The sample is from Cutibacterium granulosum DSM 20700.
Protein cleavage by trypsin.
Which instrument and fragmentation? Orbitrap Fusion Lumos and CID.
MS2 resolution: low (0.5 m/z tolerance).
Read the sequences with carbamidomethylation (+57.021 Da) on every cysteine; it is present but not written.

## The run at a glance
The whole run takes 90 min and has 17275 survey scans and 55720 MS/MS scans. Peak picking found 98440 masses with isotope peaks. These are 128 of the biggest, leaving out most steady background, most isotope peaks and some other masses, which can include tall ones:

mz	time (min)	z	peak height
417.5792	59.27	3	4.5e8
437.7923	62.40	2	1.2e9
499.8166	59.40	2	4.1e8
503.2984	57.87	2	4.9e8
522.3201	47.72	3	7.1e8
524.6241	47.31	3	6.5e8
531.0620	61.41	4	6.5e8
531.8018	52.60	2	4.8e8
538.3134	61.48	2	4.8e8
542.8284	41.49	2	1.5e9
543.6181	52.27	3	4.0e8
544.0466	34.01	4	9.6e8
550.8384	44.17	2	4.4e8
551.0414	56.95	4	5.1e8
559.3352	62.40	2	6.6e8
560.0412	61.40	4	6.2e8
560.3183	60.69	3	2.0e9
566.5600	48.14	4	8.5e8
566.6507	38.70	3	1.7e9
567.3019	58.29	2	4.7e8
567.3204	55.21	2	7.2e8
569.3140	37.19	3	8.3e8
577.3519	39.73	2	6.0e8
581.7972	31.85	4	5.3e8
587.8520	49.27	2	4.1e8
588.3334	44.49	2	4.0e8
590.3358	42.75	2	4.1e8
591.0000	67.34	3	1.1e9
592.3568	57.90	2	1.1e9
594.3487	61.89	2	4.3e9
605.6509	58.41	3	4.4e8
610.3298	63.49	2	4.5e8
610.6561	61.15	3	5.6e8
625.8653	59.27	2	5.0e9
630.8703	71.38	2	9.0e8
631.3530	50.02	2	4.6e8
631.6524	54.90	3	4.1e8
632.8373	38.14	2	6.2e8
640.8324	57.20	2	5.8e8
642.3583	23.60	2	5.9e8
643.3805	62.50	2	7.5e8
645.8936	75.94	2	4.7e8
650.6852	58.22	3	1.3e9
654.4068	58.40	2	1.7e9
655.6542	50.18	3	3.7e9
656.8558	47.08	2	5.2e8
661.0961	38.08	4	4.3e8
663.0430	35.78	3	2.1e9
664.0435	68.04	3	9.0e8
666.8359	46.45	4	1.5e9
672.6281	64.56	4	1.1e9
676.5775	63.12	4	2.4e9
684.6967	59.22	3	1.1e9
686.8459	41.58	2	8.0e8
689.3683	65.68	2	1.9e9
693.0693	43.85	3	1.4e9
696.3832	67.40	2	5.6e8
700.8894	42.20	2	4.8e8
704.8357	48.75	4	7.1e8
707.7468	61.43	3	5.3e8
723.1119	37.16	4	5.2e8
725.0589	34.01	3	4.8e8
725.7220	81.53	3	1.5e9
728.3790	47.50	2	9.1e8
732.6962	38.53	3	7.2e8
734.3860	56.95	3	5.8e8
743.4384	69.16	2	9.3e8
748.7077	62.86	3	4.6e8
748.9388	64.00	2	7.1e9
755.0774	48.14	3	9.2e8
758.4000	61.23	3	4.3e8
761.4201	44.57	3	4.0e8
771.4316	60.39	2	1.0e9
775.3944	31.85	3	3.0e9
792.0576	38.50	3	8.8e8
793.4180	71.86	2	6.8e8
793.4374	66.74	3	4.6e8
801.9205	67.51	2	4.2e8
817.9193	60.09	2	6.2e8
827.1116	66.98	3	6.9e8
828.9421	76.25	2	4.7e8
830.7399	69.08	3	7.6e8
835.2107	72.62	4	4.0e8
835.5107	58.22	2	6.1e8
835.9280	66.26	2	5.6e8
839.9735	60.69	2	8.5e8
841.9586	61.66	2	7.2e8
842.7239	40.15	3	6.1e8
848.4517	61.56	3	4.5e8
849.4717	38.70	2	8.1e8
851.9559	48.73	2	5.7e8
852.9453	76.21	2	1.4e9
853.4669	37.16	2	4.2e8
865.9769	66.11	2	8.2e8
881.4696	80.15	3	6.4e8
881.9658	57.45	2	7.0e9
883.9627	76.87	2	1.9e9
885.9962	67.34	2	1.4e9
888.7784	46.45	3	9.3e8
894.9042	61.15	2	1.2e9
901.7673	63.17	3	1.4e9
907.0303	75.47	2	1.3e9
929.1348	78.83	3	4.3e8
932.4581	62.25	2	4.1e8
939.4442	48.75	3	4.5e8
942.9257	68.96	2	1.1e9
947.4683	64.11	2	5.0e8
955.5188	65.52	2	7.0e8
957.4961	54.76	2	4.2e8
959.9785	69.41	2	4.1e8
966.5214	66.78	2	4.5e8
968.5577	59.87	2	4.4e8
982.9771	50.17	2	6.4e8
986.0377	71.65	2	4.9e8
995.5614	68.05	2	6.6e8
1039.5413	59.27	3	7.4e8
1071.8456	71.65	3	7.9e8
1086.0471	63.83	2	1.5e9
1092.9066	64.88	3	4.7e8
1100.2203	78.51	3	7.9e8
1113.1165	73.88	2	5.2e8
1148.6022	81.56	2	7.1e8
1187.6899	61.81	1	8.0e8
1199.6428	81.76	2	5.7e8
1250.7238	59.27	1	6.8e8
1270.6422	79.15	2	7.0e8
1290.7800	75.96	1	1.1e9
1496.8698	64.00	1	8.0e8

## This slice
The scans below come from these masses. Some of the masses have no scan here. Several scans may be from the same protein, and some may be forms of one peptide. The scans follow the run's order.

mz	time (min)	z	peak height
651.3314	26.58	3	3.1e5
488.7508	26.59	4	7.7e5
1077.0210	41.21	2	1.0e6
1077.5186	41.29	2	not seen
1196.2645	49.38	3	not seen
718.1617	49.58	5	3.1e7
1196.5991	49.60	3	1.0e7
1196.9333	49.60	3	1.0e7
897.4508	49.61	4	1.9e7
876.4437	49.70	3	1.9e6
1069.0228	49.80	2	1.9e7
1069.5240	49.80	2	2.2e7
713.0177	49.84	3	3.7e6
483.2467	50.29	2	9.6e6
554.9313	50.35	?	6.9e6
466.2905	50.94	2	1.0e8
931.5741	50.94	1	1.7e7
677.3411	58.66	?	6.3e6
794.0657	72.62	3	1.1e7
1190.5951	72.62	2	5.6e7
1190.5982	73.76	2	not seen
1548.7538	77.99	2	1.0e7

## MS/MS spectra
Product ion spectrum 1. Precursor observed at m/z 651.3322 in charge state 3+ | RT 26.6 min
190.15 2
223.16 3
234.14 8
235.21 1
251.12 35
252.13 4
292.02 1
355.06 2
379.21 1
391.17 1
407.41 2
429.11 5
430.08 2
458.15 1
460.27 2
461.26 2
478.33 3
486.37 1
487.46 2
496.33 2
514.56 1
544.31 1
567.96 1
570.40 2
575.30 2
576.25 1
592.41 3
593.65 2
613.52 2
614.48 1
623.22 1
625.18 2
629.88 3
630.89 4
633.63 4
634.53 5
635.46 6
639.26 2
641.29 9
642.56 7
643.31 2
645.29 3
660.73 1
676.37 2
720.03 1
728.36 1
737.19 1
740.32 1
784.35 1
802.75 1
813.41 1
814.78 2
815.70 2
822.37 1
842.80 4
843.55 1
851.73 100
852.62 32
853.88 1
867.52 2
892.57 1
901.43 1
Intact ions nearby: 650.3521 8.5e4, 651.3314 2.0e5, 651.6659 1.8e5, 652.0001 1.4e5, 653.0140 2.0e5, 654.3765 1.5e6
Call: LHPGHVFSYTHTDTIAR, 0.99
Source protein: Valine--tRNA ligase (valS, A0A9X5LTV8)
Annotation:
ion	m/z
y5+	575.30
y6+	676.37
y7++	407.41
y15++	851.73
b2+	251.12
b6+	641.29
b2-NH3+	234.14
b11-H2O++	629.88
a2+	223.16

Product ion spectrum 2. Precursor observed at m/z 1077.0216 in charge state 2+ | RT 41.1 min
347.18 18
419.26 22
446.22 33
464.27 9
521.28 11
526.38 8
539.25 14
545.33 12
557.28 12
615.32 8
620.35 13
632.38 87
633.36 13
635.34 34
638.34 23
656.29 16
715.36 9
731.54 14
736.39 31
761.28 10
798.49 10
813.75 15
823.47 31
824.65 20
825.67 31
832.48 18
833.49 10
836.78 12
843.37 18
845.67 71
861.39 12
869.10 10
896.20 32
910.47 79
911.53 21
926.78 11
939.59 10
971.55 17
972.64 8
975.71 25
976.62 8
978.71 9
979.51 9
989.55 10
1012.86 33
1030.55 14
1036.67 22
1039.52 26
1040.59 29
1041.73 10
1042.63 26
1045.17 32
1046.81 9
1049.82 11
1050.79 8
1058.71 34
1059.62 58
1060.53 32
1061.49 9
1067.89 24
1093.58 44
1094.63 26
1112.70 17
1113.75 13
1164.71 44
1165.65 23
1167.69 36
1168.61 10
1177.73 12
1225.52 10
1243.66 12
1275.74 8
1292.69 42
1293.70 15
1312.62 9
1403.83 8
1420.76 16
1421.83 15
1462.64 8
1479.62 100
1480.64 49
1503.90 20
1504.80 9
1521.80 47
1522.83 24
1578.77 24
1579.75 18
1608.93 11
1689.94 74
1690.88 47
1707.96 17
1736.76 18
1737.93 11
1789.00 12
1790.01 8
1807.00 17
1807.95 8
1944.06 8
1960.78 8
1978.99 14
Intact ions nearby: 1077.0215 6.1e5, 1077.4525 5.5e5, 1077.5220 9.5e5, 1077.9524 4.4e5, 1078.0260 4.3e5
Call: GSAFTPATQQAGGM[Oxidation]TVSVVGDR, 0.99
Source protein: precorrin-2 dehydrogenase (H641_08812, U1GAG4)
Annotation:
ion	m/z
y3+	347.18
y5+	545.33
y7+	731.54
y8+	832.48
y9+	979.51
y10+	1036.67
y11+	1093.58
y12+	1164.71
y13+	1292.69
y14+	1420.76
y15+	1521.80
y17+	1689.94
y17++	845.67
y18++	896.20
b5+	464.27
b9+	861.39
b10+	989.55
b17+	1608.93
b18+	1707.96
b19+	1807.00
b21+	1978.99
y14-NH3+	1403.83
b8-H2O+	715.36
b9-H2O+	843.37
b10-H2O+	971.55
b11-H2O+	1042.63
b19-H2O+	1789.00
y4+ or b5-H2O+	446.22
y6+ or b7+	632.38
b10-H2O+ isotope	972.64
y11+ isotope	1094.63
y12+ isotope	1165.65
y13+ isotope	1293.70
y14+ isotope	1421.83
y15+ isotope	1522.83
y17+ isotope	1690.88
b19-H2O+ isotope	1790.01
b19+ isotope	1807.95

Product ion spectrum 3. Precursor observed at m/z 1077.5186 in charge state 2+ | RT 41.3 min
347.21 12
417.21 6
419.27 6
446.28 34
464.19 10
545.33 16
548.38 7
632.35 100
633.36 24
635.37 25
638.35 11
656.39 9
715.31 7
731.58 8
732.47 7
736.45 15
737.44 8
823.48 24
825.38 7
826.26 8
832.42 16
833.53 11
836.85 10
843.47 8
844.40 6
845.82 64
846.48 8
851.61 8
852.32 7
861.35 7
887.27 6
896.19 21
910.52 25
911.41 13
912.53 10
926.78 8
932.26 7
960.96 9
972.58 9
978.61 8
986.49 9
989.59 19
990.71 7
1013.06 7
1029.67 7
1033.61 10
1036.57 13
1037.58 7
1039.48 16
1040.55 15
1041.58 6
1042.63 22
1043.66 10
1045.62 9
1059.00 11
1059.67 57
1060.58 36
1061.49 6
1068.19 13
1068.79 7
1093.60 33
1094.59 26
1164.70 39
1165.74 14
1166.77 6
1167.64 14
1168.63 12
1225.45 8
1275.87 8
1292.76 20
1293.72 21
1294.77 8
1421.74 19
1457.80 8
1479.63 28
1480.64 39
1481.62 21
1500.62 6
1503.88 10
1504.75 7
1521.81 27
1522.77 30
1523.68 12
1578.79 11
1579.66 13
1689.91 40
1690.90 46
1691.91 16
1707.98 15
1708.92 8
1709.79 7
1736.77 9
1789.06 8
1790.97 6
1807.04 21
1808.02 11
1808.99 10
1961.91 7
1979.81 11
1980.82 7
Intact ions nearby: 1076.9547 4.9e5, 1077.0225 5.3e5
Call: GSAFTPATQQAGGM[Oxidation]TVSVVGDR with an M+1 precursor, 0.95
Source protein: precorrin-2 dehydrogenase (H641_08812, U1GAG4)
Annotation:
ion	m/z
y3+	347.21
y4+	446.28
y5+	545.33
y7+	731.58
y8+	832.42
y10+	1036.57
y11+	1093.60
y12+	1164.70
y13+	1292.76
y17+	1689.91
y17++	845.82
y18+	1790.97
y18++	896.19
b5+	464.19
b9+	861.35
b10+	989.59
b18+	1707.98
b19+	1807.04
b8-H2O+	715.31
b9-H2O+	843.47
b10-NH3+	972.58
b11-H2O+	1042.63
b18-NH3+	1690.90
b19-H2O+	1789.06
b21-NH3+	1961.91
b7+ or y6+	632.35
y15-H2O+ or b16-H2O+	1503.88
y15+ or b16+	1521.81
precursor-H2O++	1068.19
b10+ isotope	990.71
y10+ isotope	1037.58
b11-H2O+ isotope	1043.66
y11+ isotope	1094.59
y12+ isotope	1165.74
b18-NH3+ isotope	1691.91
b18+ isotope	1708.92
b19+ isotope	1808.02

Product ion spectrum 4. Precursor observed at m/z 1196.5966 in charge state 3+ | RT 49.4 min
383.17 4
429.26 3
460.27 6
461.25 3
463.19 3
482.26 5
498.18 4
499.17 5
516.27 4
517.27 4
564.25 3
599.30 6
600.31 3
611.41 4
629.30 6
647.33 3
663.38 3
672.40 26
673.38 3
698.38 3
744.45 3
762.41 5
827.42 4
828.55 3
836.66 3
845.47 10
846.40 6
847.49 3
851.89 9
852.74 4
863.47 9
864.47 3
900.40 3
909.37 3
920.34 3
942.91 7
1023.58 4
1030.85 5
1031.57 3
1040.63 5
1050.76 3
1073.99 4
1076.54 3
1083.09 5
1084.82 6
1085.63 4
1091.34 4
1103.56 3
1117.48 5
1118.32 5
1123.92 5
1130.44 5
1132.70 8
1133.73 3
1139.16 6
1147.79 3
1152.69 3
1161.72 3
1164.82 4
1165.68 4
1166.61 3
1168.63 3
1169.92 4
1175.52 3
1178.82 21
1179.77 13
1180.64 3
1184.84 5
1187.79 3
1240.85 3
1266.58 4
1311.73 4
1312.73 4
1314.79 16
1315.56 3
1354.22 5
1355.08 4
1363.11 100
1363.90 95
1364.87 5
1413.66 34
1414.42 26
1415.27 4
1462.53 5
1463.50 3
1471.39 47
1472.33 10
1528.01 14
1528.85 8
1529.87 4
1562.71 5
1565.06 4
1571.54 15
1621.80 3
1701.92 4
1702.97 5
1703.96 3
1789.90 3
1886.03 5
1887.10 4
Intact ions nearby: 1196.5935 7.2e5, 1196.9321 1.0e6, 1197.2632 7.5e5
Call: none found

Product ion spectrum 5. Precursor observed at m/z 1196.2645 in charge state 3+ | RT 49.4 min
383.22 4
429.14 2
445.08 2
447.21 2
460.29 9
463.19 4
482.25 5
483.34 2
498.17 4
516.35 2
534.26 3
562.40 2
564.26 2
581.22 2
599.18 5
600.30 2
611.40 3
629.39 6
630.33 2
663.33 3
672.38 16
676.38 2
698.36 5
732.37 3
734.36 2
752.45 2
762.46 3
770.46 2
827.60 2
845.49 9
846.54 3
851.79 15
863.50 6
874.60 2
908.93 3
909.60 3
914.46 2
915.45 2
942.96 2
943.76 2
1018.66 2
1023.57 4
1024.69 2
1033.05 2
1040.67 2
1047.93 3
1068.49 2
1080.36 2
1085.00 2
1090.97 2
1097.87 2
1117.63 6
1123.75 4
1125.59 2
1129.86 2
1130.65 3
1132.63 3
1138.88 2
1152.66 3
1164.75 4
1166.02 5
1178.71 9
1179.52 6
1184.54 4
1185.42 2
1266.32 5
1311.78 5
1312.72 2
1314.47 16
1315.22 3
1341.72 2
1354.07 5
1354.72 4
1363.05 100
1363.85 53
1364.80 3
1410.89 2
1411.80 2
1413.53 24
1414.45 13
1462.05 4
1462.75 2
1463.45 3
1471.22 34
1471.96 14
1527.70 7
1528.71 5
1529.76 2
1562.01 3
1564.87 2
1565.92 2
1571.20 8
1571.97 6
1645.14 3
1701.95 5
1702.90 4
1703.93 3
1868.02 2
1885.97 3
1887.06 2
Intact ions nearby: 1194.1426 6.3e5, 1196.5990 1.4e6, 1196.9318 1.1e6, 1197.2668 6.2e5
Relative to scan 1, the neutral mass is about 1634.80 Da heavier. Shared peaks include that scan's y6+ and y15++. Moved by the same mass: that scan's b2+ to 1885.97 (b18+ here).
Call: EAVFSIDTPPPTVSGHLHPGHVFSYTHTDTIAR, 0.90
Source protein: Valine--tRNA ligase (valS, A0A9X5LTV8)
Annotation:
ion	m/z
y4+	460.29
y6+	676.38
y10+	1164.75
y11+	1311.78
y15+	1701.95
y15++	851.79
y24++	1314.47
y25++	1363.05
y26++	1413.53
y27++	1471.22
b5+	534.26
b7+	762.46
b8+	863.50
b13+	1354.72
b18+	1885.97
b22++	1138.88
b5-H2O+	516.35
b8-H2O+	845.49
b8-H2O+ isotope	846.54
y11+ isotope	1312.72
y15+ isotope	1702.90
b18+ isotope	1887.06

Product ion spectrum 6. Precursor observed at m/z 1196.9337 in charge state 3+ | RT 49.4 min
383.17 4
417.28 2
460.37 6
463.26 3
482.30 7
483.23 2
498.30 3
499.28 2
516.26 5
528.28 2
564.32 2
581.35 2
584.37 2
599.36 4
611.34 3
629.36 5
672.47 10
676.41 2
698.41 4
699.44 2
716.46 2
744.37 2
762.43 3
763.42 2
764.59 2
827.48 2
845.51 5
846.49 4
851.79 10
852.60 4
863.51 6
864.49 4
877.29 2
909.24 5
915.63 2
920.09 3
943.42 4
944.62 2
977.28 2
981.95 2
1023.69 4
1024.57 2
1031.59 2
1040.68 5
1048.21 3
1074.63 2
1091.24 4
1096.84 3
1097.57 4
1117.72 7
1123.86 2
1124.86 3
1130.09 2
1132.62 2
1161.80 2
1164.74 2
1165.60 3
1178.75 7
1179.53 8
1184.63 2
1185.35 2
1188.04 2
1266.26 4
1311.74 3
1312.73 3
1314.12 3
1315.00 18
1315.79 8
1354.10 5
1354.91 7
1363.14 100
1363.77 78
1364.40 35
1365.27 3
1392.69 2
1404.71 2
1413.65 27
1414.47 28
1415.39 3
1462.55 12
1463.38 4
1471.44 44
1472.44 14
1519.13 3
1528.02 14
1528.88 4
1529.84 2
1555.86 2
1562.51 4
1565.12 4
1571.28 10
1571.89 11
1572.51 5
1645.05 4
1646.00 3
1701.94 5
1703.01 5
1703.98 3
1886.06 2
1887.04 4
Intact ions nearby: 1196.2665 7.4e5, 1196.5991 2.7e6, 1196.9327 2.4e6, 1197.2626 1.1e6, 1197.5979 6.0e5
Call: EAVFSIDTPPPTVSGHLHPGHVFSYTHTDTIAR with an M+2 precursor, 0.90
Source protein: Valine--tRNA ligase (valS, A0A9X5LTV8)
Annotation:
ion	m/z
y4+	460.37
y6+	676.41
y10+	1164.74
y11+	1311.74
y15+	1701.94
y15++	851.79
y16++	920.09
y25++	1363.14
y29++	1571.28
b7+	762.43
b8+	863.51
b13+	1354.91
b18+	1886.06
b5-H2O+	516.26
b8-H2O+	845.51
y26++ or a14+	1413.65
b8-H2O+ isotope	846.49
b8+ isotope	864.49
y11+ isotope	1312.73
y15+ isotope	1703.01

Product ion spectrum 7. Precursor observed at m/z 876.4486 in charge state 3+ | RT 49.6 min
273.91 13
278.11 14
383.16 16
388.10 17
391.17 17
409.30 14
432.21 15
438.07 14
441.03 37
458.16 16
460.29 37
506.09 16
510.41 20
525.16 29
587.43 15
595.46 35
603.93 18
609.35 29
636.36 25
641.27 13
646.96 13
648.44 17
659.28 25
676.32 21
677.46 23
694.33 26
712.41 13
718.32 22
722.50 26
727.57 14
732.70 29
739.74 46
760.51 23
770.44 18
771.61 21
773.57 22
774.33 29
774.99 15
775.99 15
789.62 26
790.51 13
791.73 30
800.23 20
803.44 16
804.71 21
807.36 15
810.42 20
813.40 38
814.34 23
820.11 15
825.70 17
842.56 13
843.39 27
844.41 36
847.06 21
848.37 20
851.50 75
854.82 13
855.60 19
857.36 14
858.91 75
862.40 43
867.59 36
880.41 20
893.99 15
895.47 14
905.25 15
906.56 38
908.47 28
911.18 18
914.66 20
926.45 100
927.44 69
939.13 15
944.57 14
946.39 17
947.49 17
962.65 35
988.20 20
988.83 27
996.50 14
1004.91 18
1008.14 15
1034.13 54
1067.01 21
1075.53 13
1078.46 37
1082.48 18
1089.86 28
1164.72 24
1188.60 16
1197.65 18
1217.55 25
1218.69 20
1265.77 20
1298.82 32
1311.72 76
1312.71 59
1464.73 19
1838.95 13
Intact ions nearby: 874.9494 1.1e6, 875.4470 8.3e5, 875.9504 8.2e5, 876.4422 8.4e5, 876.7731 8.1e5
Against scan 5, this peptide measures about 959.45 Da lighter. The peaks in common include that scan's y4+, y10+, y11+ and y15++. Shifted by that mass: scan 5's b18+ to 926.45 (b9+ here).
Call: PPTVSGHLHPGHVFSYTHTDTIAR, 0.98
Source protein: Valine--tRNA ligase (valS, A0A9X5LTV8)
Annotation:
ion	m/z
y4+	460.29
y7+	813.40
y10+	1164.72
y11+	1311.72
y13++	774.33
y15++	851.50
y16+	1838.95
y23++	1265.77
y23+++	844.41
b9+	926.45
b12++	609.35
b14++	732.70
b15++	775.99
b16++	857.36
b3-H2O+	278.11
b20-H2O++	1075.53
y6+ or b7+	676.32
b12+ or y22++	1217.55
y7+ isotope	814.34
b9+ isotope	927.44
y11+ isotope	1312.71

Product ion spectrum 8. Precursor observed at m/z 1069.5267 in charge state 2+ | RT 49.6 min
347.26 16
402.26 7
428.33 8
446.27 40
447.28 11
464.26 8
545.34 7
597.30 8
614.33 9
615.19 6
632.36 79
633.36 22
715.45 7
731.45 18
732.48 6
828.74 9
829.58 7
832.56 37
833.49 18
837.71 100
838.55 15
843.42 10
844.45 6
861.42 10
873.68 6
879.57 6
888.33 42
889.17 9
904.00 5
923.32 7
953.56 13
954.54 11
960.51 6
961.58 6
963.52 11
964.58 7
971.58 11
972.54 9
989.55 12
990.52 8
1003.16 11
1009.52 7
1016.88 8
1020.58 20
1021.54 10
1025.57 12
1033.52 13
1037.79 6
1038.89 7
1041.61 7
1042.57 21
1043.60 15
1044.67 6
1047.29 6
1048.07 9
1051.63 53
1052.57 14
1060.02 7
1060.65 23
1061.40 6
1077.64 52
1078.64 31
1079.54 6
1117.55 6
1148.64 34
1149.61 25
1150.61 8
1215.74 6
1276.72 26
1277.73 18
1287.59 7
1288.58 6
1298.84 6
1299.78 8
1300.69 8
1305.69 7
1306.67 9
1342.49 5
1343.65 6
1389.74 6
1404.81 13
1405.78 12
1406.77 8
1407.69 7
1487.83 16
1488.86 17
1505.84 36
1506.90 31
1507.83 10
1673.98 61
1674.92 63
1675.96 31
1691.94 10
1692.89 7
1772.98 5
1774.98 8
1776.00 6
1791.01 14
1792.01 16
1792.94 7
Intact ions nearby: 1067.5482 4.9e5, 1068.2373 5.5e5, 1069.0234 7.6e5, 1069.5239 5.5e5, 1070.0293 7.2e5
Call: GSAFTPATQQAGGMTVSVVGDR with an M+1 precursor, 0.99
Source protein: precorrin-2 dehydrogenase (H641_08812, U1GAG4)
Annotation:
ion	m/z
y3+	347.26
y4+	446.27
y5+	545.34
y7+	731.45
y8+	832.56
y9+	963.52
y10+	1020.58
y11+	1077.64
y12+	1148.64
y13+	1276.72
y14+	1404.81
y15+	1505.84
y17+	1673.98
y17++	837.71
y18+	1774.98
y18++	888.33
b5+	464.26
b9+	861.42
b10+	989.55
b12+	1117.55
b14+	1305.69
b15+	1406.77
b18+	1691.94
b19+	1791.01
y4-H2O+	428.33
b7-H2O+	614.33
b8-H2O+	715.45
b9-H2O+	843.42
b10-H2O+	971.58
b11-H2O+	1042.57
b14-H2O+	1287.59
b15-NH3+	1389.74
b19-H2O+	1772.98
b7+ or y6+	632.36
b16-H2O+ or y15-H2O+	1487.83
b16-NH3+ or y15-NH3+	1488.86
precursor-H2O++	1060.02
y4+ isotope	447.28
y7+ isotope	732.48
y9+ isotope	964.58
b10+ isotope	990.52
y10+ isotope	1021.54
y11+ isotope	1078.64
y12+ isotope	1149.61
y13+ isotope	1277.73
y14+ isotope	1405.78
b15+ isotope	1407.69
y15+ isotope	1506.90
y17+ isotope	1674.92
b18+ isotope	1692.89
y18+ isotope	1776.00
b19+ isotope	1792.01

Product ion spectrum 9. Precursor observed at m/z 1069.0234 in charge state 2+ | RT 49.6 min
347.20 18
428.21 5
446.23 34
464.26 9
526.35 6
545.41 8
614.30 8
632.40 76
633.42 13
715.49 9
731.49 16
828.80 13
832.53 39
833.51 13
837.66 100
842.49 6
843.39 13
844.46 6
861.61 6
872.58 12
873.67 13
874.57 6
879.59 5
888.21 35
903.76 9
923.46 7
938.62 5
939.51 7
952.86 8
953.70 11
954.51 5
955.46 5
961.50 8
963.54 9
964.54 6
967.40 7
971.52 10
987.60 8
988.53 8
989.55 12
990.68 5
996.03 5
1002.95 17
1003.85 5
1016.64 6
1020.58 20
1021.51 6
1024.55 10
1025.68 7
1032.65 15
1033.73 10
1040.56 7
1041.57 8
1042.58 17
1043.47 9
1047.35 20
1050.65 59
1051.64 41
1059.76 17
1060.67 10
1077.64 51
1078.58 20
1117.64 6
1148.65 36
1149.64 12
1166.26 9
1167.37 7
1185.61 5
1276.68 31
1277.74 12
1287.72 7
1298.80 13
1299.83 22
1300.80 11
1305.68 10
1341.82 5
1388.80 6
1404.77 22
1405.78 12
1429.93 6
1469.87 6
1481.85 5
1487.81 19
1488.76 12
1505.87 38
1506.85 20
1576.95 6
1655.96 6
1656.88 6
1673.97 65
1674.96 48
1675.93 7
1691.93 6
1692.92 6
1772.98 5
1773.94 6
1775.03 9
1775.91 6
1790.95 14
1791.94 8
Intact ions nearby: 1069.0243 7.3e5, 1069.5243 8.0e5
Relative to scan 2, this peptide measures about 16.00 Da lighter. Shared peaks include that scan's b5+, b9+, b10+, y3+, y5+, y7+ and y8+. Shifted by that mass: scan 2's b18+ to 1691.93, b19+ to 1790.95, y9+ to 963.54, y10+ to 1020.58, y11+ to 1077.64.
Call: GSAFTPATQQAGGMTVSVVGDR, 0.99
Source protein: precorrin-2 dehydrogenase (H641_08812, U1GAG4)
Annotation:
ion	m/z
y3+	347.20
y4+	446.23
y5+	545.41
y7+	731.49
y8+	832.53
y9+	963.54
y10+	1020.58
y11+	1077.64
y12+	1148.65
y13+	1276.68
y14+	1404.77
y15+	1505.87
y16+	1576.95
y17+	1673.97
y17++	837.66
y18+	1775.03
y18++	888.21
y21++	1040.56
b5+	464.26
b9+	861.61
b10+	989.55
b12+	1117.64
b14+	1305.68
b18+	1691.93
b19+	1790.95
y4-H2O+	428.21
y17-H2O+	1655.96
b8-H2O+	715.49
b9-H2O+	843.39
b10-H2O+	971.52
b11-H2O+	1042.58
b14-H2O+	1287.72
b15-H2O+	1388.80
b19-H2O+	1772.98
b7-H2O+ or y6-H2O+	614.30
y6+ or b7+	632.40
b16-H2O+ or y15-H2O+	1487.81
y9+ isotope	964.54
b10+ isotope	990.68
y10+ isotope	1021.51
b11-H2O+ isotope	1043.47
y11+ isotope	1078.58
y12+ isotope	1149.64
y13+ isotope	1277.74
y14+ isotope	1405.78
y15+ isotope	1506.85
y17+ isotope	1674.96
b18+ isotope	1692.92
y18+ isotope	1775.91
b19+ isotope	1791.94

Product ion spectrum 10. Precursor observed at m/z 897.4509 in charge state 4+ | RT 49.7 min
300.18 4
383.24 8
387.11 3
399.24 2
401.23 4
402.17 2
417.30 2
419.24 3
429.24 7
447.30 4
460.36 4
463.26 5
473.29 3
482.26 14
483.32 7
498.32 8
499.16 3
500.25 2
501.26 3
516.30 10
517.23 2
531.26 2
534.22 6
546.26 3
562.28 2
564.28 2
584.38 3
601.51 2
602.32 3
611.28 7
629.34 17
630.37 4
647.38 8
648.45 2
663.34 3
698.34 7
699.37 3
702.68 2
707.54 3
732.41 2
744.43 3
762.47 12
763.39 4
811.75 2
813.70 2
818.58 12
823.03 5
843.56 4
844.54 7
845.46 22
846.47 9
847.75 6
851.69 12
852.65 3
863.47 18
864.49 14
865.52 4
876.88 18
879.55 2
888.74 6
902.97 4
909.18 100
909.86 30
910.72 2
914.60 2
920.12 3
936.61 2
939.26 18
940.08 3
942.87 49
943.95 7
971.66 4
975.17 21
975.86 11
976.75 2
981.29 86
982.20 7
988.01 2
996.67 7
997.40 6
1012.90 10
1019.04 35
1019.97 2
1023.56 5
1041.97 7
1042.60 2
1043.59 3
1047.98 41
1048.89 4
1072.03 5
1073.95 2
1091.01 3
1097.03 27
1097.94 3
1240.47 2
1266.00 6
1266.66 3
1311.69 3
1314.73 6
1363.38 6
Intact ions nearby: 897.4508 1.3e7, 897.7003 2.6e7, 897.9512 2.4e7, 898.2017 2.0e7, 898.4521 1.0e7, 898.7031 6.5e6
Same neutral mass as scan 5, at another charge and at about the same time. The peaks in common include that scan's b5+, b7+, b8+, y4+, y11+ and y15++.
Call: EAVFSIDTPPPTVSGHLHPGHVFSYTHTDTIAR, 0.99
Source protein: Valine--tRNA ligase (valS, A0A9X5LTV8)
Annotation:
ion	m/z
y4+	460.36
y8+	914.60
y11+	1311.69
y15++	851.69
y24+++	876.88
y25+++	909.18
y26+++	942.87
y27+++	981.29
y29+++	1047.98
y30+++	1097.03
b3+	300.18
b4+	447.30
b5+	534.22
b6+	647.38
b7+	762.47
b8+	863.47
b16++	818.58
b5-H2O+	516.30
b6-H2O+	629.34
b7-H2O+	744.43
b8-H2O+	845.46
b5-H2O+ isotope	517.23
b6-H2O+ isotope	630.37
b6+ isotope	648.45
b7+ isotope	763.39
b8-H2O+ isotope	846.47

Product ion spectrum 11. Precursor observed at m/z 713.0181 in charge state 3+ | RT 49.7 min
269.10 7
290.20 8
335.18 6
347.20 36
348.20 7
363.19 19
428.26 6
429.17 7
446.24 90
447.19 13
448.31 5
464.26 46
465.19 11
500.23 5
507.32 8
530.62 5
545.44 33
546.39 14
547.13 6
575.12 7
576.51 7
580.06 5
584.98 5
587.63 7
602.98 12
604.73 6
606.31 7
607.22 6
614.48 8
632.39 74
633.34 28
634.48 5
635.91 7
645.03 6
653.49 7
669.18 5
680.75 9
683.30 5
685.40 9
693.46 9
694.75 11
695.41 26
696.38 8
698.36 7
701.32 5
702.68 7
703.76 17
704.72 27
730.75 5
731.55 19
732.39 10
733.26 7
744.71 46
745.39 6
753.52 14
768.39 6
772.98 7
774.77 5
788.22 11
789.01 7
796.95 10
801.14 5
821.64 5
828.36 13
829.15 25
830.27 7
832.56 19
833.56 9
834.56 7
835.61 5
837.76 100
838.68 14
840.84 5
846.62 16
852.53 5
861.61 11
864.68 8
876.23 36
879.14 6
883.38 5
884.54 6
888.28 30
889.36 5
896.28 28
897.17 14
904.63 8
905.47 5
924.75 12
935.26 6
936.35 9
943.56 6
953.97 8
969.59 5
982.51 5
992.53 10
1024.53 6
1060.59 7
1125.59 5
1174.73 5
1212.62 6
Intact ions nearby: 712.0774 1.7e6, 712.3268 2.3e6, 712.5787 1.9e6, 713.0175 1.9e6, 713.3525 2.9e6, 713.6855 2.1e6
The same neutral mass as scan 9, at another charge and at about the same time. Shared peaks include that scan's b9+, y3+, y4+, y5+, y7+, y8+, y17++ and y18++.
Call: GSAFTPATQQAGGMTVSVVGDR, 0.99
Source protein: precorrin-2 dehydrogenase (H641_08812, U1GAG4)
Annotation:
ion	m/z
y2+	290.20
y3+	347.20
y4+	446.24
y5+	545.44
y7+	731.55
y8+	832.56
y17++	837.76
y18++	888.28
b4+	363.19
b5+	464.26
b9+	861.61
b11+	1060.59
b13+	1174.73
b15++	703.76
b17++	796.95
b18++	846.62
b19++	896.28
b20++	924.75
y4-H2O+	428.26
y6+ or b7+	632.39
b16-H2O++ or y15-H2O++	744.71
b16++ or y15++	753.52
y4+ isotope	447.19
b5+ isotope	465.19
y5+ isotope	546.39
y7+ isotope	732.39
y8+ isotope	833.56

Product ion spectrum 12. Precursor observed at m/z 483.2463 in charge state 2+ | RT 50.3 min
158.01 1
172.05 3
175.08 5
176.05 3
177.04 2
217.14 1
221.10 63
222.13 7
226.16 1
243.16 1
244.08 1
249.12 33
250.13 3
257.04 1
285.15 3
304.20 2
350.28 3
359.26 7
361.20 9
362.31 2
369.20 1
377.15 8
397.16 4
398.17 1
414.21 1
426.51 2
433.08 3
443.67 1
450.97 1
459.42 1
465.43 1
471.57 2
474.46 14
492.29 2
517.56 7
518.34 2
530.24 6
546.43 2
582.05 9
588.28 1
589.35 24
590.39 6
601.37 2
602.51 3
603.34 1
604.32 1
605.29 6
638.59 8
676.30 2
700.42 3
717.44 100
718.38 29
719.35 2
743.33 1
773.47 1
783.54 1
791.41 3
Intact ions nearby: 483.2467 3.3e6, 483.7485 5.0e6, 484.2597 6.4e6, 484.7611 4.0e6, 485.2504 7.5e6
Call: TFQDLWR, 0.99
Source protein: Valine--tRNA ligase (valS, A0A9X5LTV8)
Annotation:
ion	m/z
y1+	175.08
y2+	361.20
y4+	589.35
y5+	717.44
b2+	249.12
b3+	377.15
b5+	605.29
b6+	791.41
y5-NH3+	700.42
a2+	221.10
precursor-H2O++	474.46
y2+ isotope	362.31
y4+ isotope	590.39
y5+ isotope	718.38

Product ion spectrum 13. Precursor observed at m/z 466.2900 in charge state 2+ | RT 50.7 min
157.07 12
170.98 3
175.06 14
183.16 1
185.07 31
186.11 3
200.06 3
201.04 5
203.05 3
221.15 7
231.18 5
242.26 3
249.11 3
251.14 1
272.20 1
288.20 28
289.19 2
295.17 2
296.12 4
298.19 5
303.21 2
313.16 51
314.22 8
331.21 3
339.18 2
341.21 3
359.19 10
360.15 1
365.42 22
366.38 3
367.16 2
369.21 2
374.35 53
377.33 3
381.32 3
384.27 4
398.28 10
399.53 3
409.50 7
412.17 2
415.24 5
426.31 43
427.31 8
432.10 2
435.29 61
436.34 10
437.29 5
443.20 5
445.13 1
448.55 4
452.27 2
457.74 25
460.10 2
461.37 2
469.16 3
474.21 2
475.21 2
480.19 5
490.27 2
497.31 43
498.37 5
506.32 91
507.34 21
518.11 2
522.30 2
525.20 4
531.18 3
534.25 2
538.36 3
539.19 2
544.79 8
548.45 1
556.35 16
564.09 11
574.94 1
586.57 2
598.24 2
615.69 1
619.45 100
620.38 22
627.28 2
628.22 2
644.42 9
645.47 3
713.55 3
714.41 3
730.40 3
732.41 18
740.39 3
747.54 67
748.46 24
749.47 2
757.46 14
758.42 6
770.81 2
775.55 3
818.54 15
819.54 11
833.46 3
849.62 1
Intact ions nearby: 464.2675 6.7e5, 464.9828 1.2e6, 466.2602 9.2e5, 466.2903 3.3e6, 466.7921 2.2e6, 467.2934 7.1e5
Call: IAQLAFLR, 0.99
Source protein: Valine--tRNA ligase (valS, A0A9X5LTV8)
Annotation:
ion	m/z
y1+	175.06
y2+	288.20
y3+	435.29
y4+	506.32
y5+	619.45
y6+	747.54
y6++	374.35
y7+	818.54
b2+	185.07
b3+	313.16
b4+	426.31
b5+	497.31
b6+	644.42
b7+	757.46
y6-NH3+	730.40
b3-NH3+	296.12
b5-NH3+	480.19
b6-NH3+	627.28
b7-NH3+	740.39
a4+	398.28
y1-H2O+ or a2+	157.07
b4+ isotope	427.31
y3+ isotope	436.34
b5+ isotope	498.37
y4+ isotope	507.34
y5+ isotope	620.38
b6+ isotope	645.47
y6+ isotope	748.46
b7+ isotope	758.42

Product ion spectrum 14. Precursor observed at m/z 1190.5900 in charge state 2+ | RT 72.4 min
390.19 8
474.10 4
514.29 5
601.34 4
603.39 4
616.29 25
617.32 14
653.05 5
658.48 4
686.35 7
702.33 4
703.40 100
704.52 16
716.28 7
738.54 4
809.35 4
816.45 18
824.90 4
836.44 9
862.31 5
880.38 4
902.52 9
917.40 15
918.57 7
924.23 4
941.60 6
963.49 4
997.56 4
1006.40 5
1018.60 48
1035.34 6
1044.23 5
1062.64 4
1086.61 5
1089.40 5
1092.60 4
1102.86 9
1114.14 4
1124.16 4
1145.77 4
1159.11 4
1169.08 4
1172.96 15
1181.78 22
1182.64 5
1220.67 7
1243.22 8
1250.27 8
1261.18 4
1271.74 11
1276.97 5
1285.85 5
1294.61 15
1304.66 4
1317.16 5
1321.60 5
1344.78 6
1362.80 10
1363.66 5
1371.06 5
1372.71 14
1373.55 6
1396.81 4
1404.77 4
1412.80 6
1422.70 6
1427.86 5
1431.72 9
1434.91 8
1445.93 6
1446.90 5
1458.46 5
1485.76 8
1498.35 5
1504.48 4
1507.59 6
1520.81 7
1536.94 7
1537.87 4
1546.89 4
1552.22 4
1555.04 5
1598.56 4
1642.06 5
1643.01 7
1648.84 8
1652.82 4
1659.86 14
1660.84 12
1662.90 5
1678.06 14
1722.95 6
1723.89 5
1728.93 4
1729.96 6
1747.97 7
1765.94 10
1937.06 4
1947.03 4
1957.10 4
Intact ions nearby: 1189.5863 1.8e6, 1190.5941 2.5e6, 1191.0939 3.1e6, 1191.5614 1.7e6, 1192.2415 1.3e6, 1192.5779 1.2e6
Call: SVGLSVDWNQLYTTISPESQR, 0.99
Source protein: Valine--tRNA ligase (valS, A0A9X5LTV8)
Annotation:
ion	m/z
y3+	390.19
y5+	616.29
y6+	703.40
y7+	816.45
y8+	917.40
y9+	1018.60
y11+	1294.61
y12+	1422.70
y14+	1722.95
y16+	1937.06
b7+	658.48
b10+	1086.61
b12+	1362.80
b15+	1678.06
y6-NH3+	686.35
y12-H2O+	1404.77
b9-NH3+	941.60
b12-H2O+	1344.78
b14-H2O+	1546.89
b15-H2O+	1659.86
b16-NH3+	1747.97
y6+ isotope	704.52
y8+ isotope	918.57
b12+ isotope	1363.66
y14+ isotope	1723.89

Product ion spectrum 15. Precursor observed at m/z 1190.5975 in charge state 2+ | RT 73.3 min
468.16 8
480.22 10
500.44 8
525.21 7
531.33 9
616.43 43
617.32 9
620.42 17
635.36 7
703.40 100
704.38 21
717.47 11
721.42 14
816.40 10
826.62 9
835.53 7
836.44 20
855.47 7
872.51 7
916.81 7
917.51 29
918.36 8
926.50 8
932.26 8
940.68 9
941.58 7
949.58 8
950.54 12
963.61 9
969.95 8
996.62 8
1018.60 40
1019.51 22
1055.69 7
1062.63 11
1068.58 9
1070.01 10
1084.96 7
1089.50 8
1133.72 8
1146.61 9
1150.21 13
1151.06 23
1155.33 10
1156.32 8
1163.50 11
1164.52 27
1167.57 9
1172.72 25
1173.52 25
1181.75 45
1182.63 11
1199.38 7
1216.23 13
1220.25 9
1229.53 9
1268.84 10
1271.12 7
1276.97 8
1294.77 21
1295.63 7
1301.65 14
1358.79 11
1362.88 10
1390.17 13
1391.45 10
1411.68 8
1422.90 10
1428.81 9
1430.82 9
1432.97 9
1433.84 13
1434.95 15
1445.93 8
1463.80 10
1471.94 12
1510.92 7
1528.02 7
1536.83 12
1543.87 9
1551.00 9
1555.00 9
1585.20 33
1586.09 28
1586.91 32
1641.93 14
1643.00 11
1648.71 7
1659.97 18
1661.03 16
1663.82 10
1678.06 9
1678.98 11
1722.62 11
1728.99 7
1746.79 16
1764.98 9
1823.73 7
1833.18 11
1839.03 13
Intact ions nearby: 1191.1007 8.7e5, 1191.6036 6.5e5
Same precursor as scan 14. Recurring here: that scan's b12+, b15+, y5+, y6+, y8+, y9+, y11+ and y12+.
Call: SVGLSVDWNQLYTTISPESQR, 0.99
Source protein: Valine--tRNA ligase (valS, A0A9X5LTV8)
Annotation:
ion	m/z
y5+	616.43
y6+	703.40
y8+	917.51
y9+	1018.60
y11+	1294.77
y12+	1422.90
y13+	1536.83
b12+	1362.88
b13+	1463.80
b15+	1678.06
b16+	1764.98
b10-H2O+	1068.58
b13-H2O+	1445.93
b15-H2O+	1659.97
y7+ or a8+	816.40
y5+ isotope	617.32
y6+ isotope	704.38
y8+ isotope	918.36
y9+ isotope	1019.51
y11+ isotope	1295.63
b15-H2O+ isotope	1661.03
b15+ isotope	1678.98

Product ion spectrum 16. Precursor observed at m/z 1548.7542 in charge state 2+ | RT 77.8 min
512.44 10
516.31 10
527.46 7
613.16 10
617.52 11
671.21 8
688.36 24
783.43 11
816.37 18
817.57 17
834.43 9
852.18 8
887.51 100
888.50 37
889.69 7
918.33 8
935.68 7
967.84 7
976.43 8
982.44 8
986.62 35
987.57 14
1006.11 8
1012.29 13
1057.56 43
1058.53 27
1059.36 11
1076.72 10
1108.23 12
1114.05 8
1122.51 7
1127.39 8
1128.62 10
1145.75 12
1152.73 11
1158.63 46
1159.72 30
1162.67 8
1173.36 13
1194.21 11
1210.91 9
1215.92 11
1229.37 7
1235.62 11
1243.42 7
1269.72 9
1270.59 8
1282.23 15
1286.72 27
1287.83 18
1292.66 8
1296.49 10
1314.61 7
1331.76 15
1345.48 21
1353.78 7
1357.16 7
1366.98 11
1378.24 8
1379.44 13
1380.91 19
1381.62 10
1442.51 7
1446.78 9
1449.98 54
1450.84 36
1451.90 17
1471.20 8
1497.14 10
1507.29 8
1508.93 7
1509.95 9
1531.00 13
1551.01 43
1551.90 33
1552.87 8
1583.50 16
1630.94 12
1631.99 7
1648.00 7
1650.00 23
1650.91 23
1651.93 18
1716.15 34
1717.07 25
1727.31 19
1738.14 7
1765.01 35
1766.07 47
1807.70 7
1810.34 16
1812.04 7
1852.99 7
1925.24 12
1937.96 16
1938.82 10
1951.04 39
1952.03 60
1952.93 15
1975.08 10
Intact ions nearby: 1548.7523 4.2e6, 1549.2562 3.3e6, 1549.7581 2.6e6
Call: GEAYLNDAPTLWDVTYQTAVAQAELEAR with an M+1 precursor, 0.75; GEAYLNDAPTLWDVTYQ[Deamidated]TAVAQAELEAR, 0.20
Source protein: Valine--tRNA ligase (valS, A0A9X5LTV8)
Annotation, taking the likeliest candidate:
ion	m/z
y5+	617.52
y6+	688.36
y8+	887.51
y9+	986.62
y10+	1057.56
y11+	1158.63
y12+	1286.72
y13+	1449.98
y14+	1551.01
y15+	1650.00
y16+	1765.01
y17+	1951.04
b8+	834.43
b11+	1145.75
b12+	1331.76
b13+	1446.78
b17+	1937.96
y12-NH3+	1269.72
b5-H2O+	516.31
b11-NH3+	1128.62
b12-NH3+	1314.61
y7+ or b8-H2O+	816.37
y8+ isotope	888.50
y9+ isotope	987.57
y10+ isotope	1058.53
y11+ isotope	1159.72
y12-NH3+ isotope	1270.59
y12+ isotope	1287.83
y13+ isotope	1450.84
y14+ isotope	1551.90
y15+ isotope	1650.91
b17+ isotope	1938.82

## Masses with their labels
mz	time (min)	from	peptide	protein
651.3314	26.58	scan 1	LHPGHVFSYTHTDTIAR	valS
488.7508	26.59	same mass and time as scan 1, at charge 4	LHPGHVFSYTHTDTIAR	valS
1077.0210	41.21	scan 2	GSAFTPATQQAGGM[Oxidation]TVSVVGDR	precorrin-2 dehydrogenase (U1GAG4)
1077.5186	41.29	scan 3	GSAFTPATQQAGGM[Oxidation]TVSVVGDR with an M+1 precursor	precorrin-2 dehydrogenase (U1GAG4)
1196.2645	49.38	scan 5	EAVFSIDTPPPTVSGHLHPGHVFSYTHTDTIAR	valS
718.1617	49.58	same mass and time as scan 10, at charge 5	EAVFSIDTPPPTVSGHLHPGHVFSYTHTDTIAR	valS
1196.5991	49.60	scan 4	no label	-
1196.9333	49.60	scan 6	EAVFSIDTPPPTVSGHLHPGHVFSYTHTDTIAR with an M+2 precursor	valS
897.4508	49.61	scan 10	EAVFSIDTPPPTVSGHLHPGHVFSYTHTDTIAR	valS
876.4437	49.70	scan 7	PPTVSGHLHPGHVFSYTHTDTIAR	valS
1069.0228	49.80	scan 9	GSAFTPATQQAGGMTVSVVGDR	precorrin-2 dehydrogenase (U1GAG4)
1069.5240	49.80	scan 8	GSAFTPATQQAGGMTVSVVGDR with an M+1 precursor	precorrin-2 dehydrogenase (U1GAG4)
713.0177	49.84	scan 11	GSAFTPATQQAGGMTVSVVGDR	precorrin-2 dehydrogenase (U1GAG4)
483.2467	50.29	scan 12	TFQDLWR	valS
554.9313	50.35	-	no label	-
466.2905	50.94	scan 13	IAQLAFLR	valS
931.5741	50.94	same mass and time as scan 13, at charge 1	IAQLAFLR	valS
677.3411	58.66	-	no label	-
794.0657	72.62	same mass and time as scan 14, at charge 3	SVGLSVDWNQLYTTISPESQR	valS
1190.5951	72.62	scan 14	SVGLSVDWNQLYTTISPESQR	valS
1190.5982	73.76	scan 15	SVGLSVDWNQLYTTISPESQR	valS
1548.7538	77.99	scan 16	GEAYLNDAPTLWDVTYQTAVAQAELEAR with an M+1 precursor (uncertain)	valS

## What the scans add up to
- Scans 1, 5, 6, 7, 10, 12, 13, 14, 15 and 16: 7 peptides of Valine--tRNA ligase (valS, A0A9X5LTV8). These scans cover residues 51-83, 160-195 and 200-227 of its 864 residues.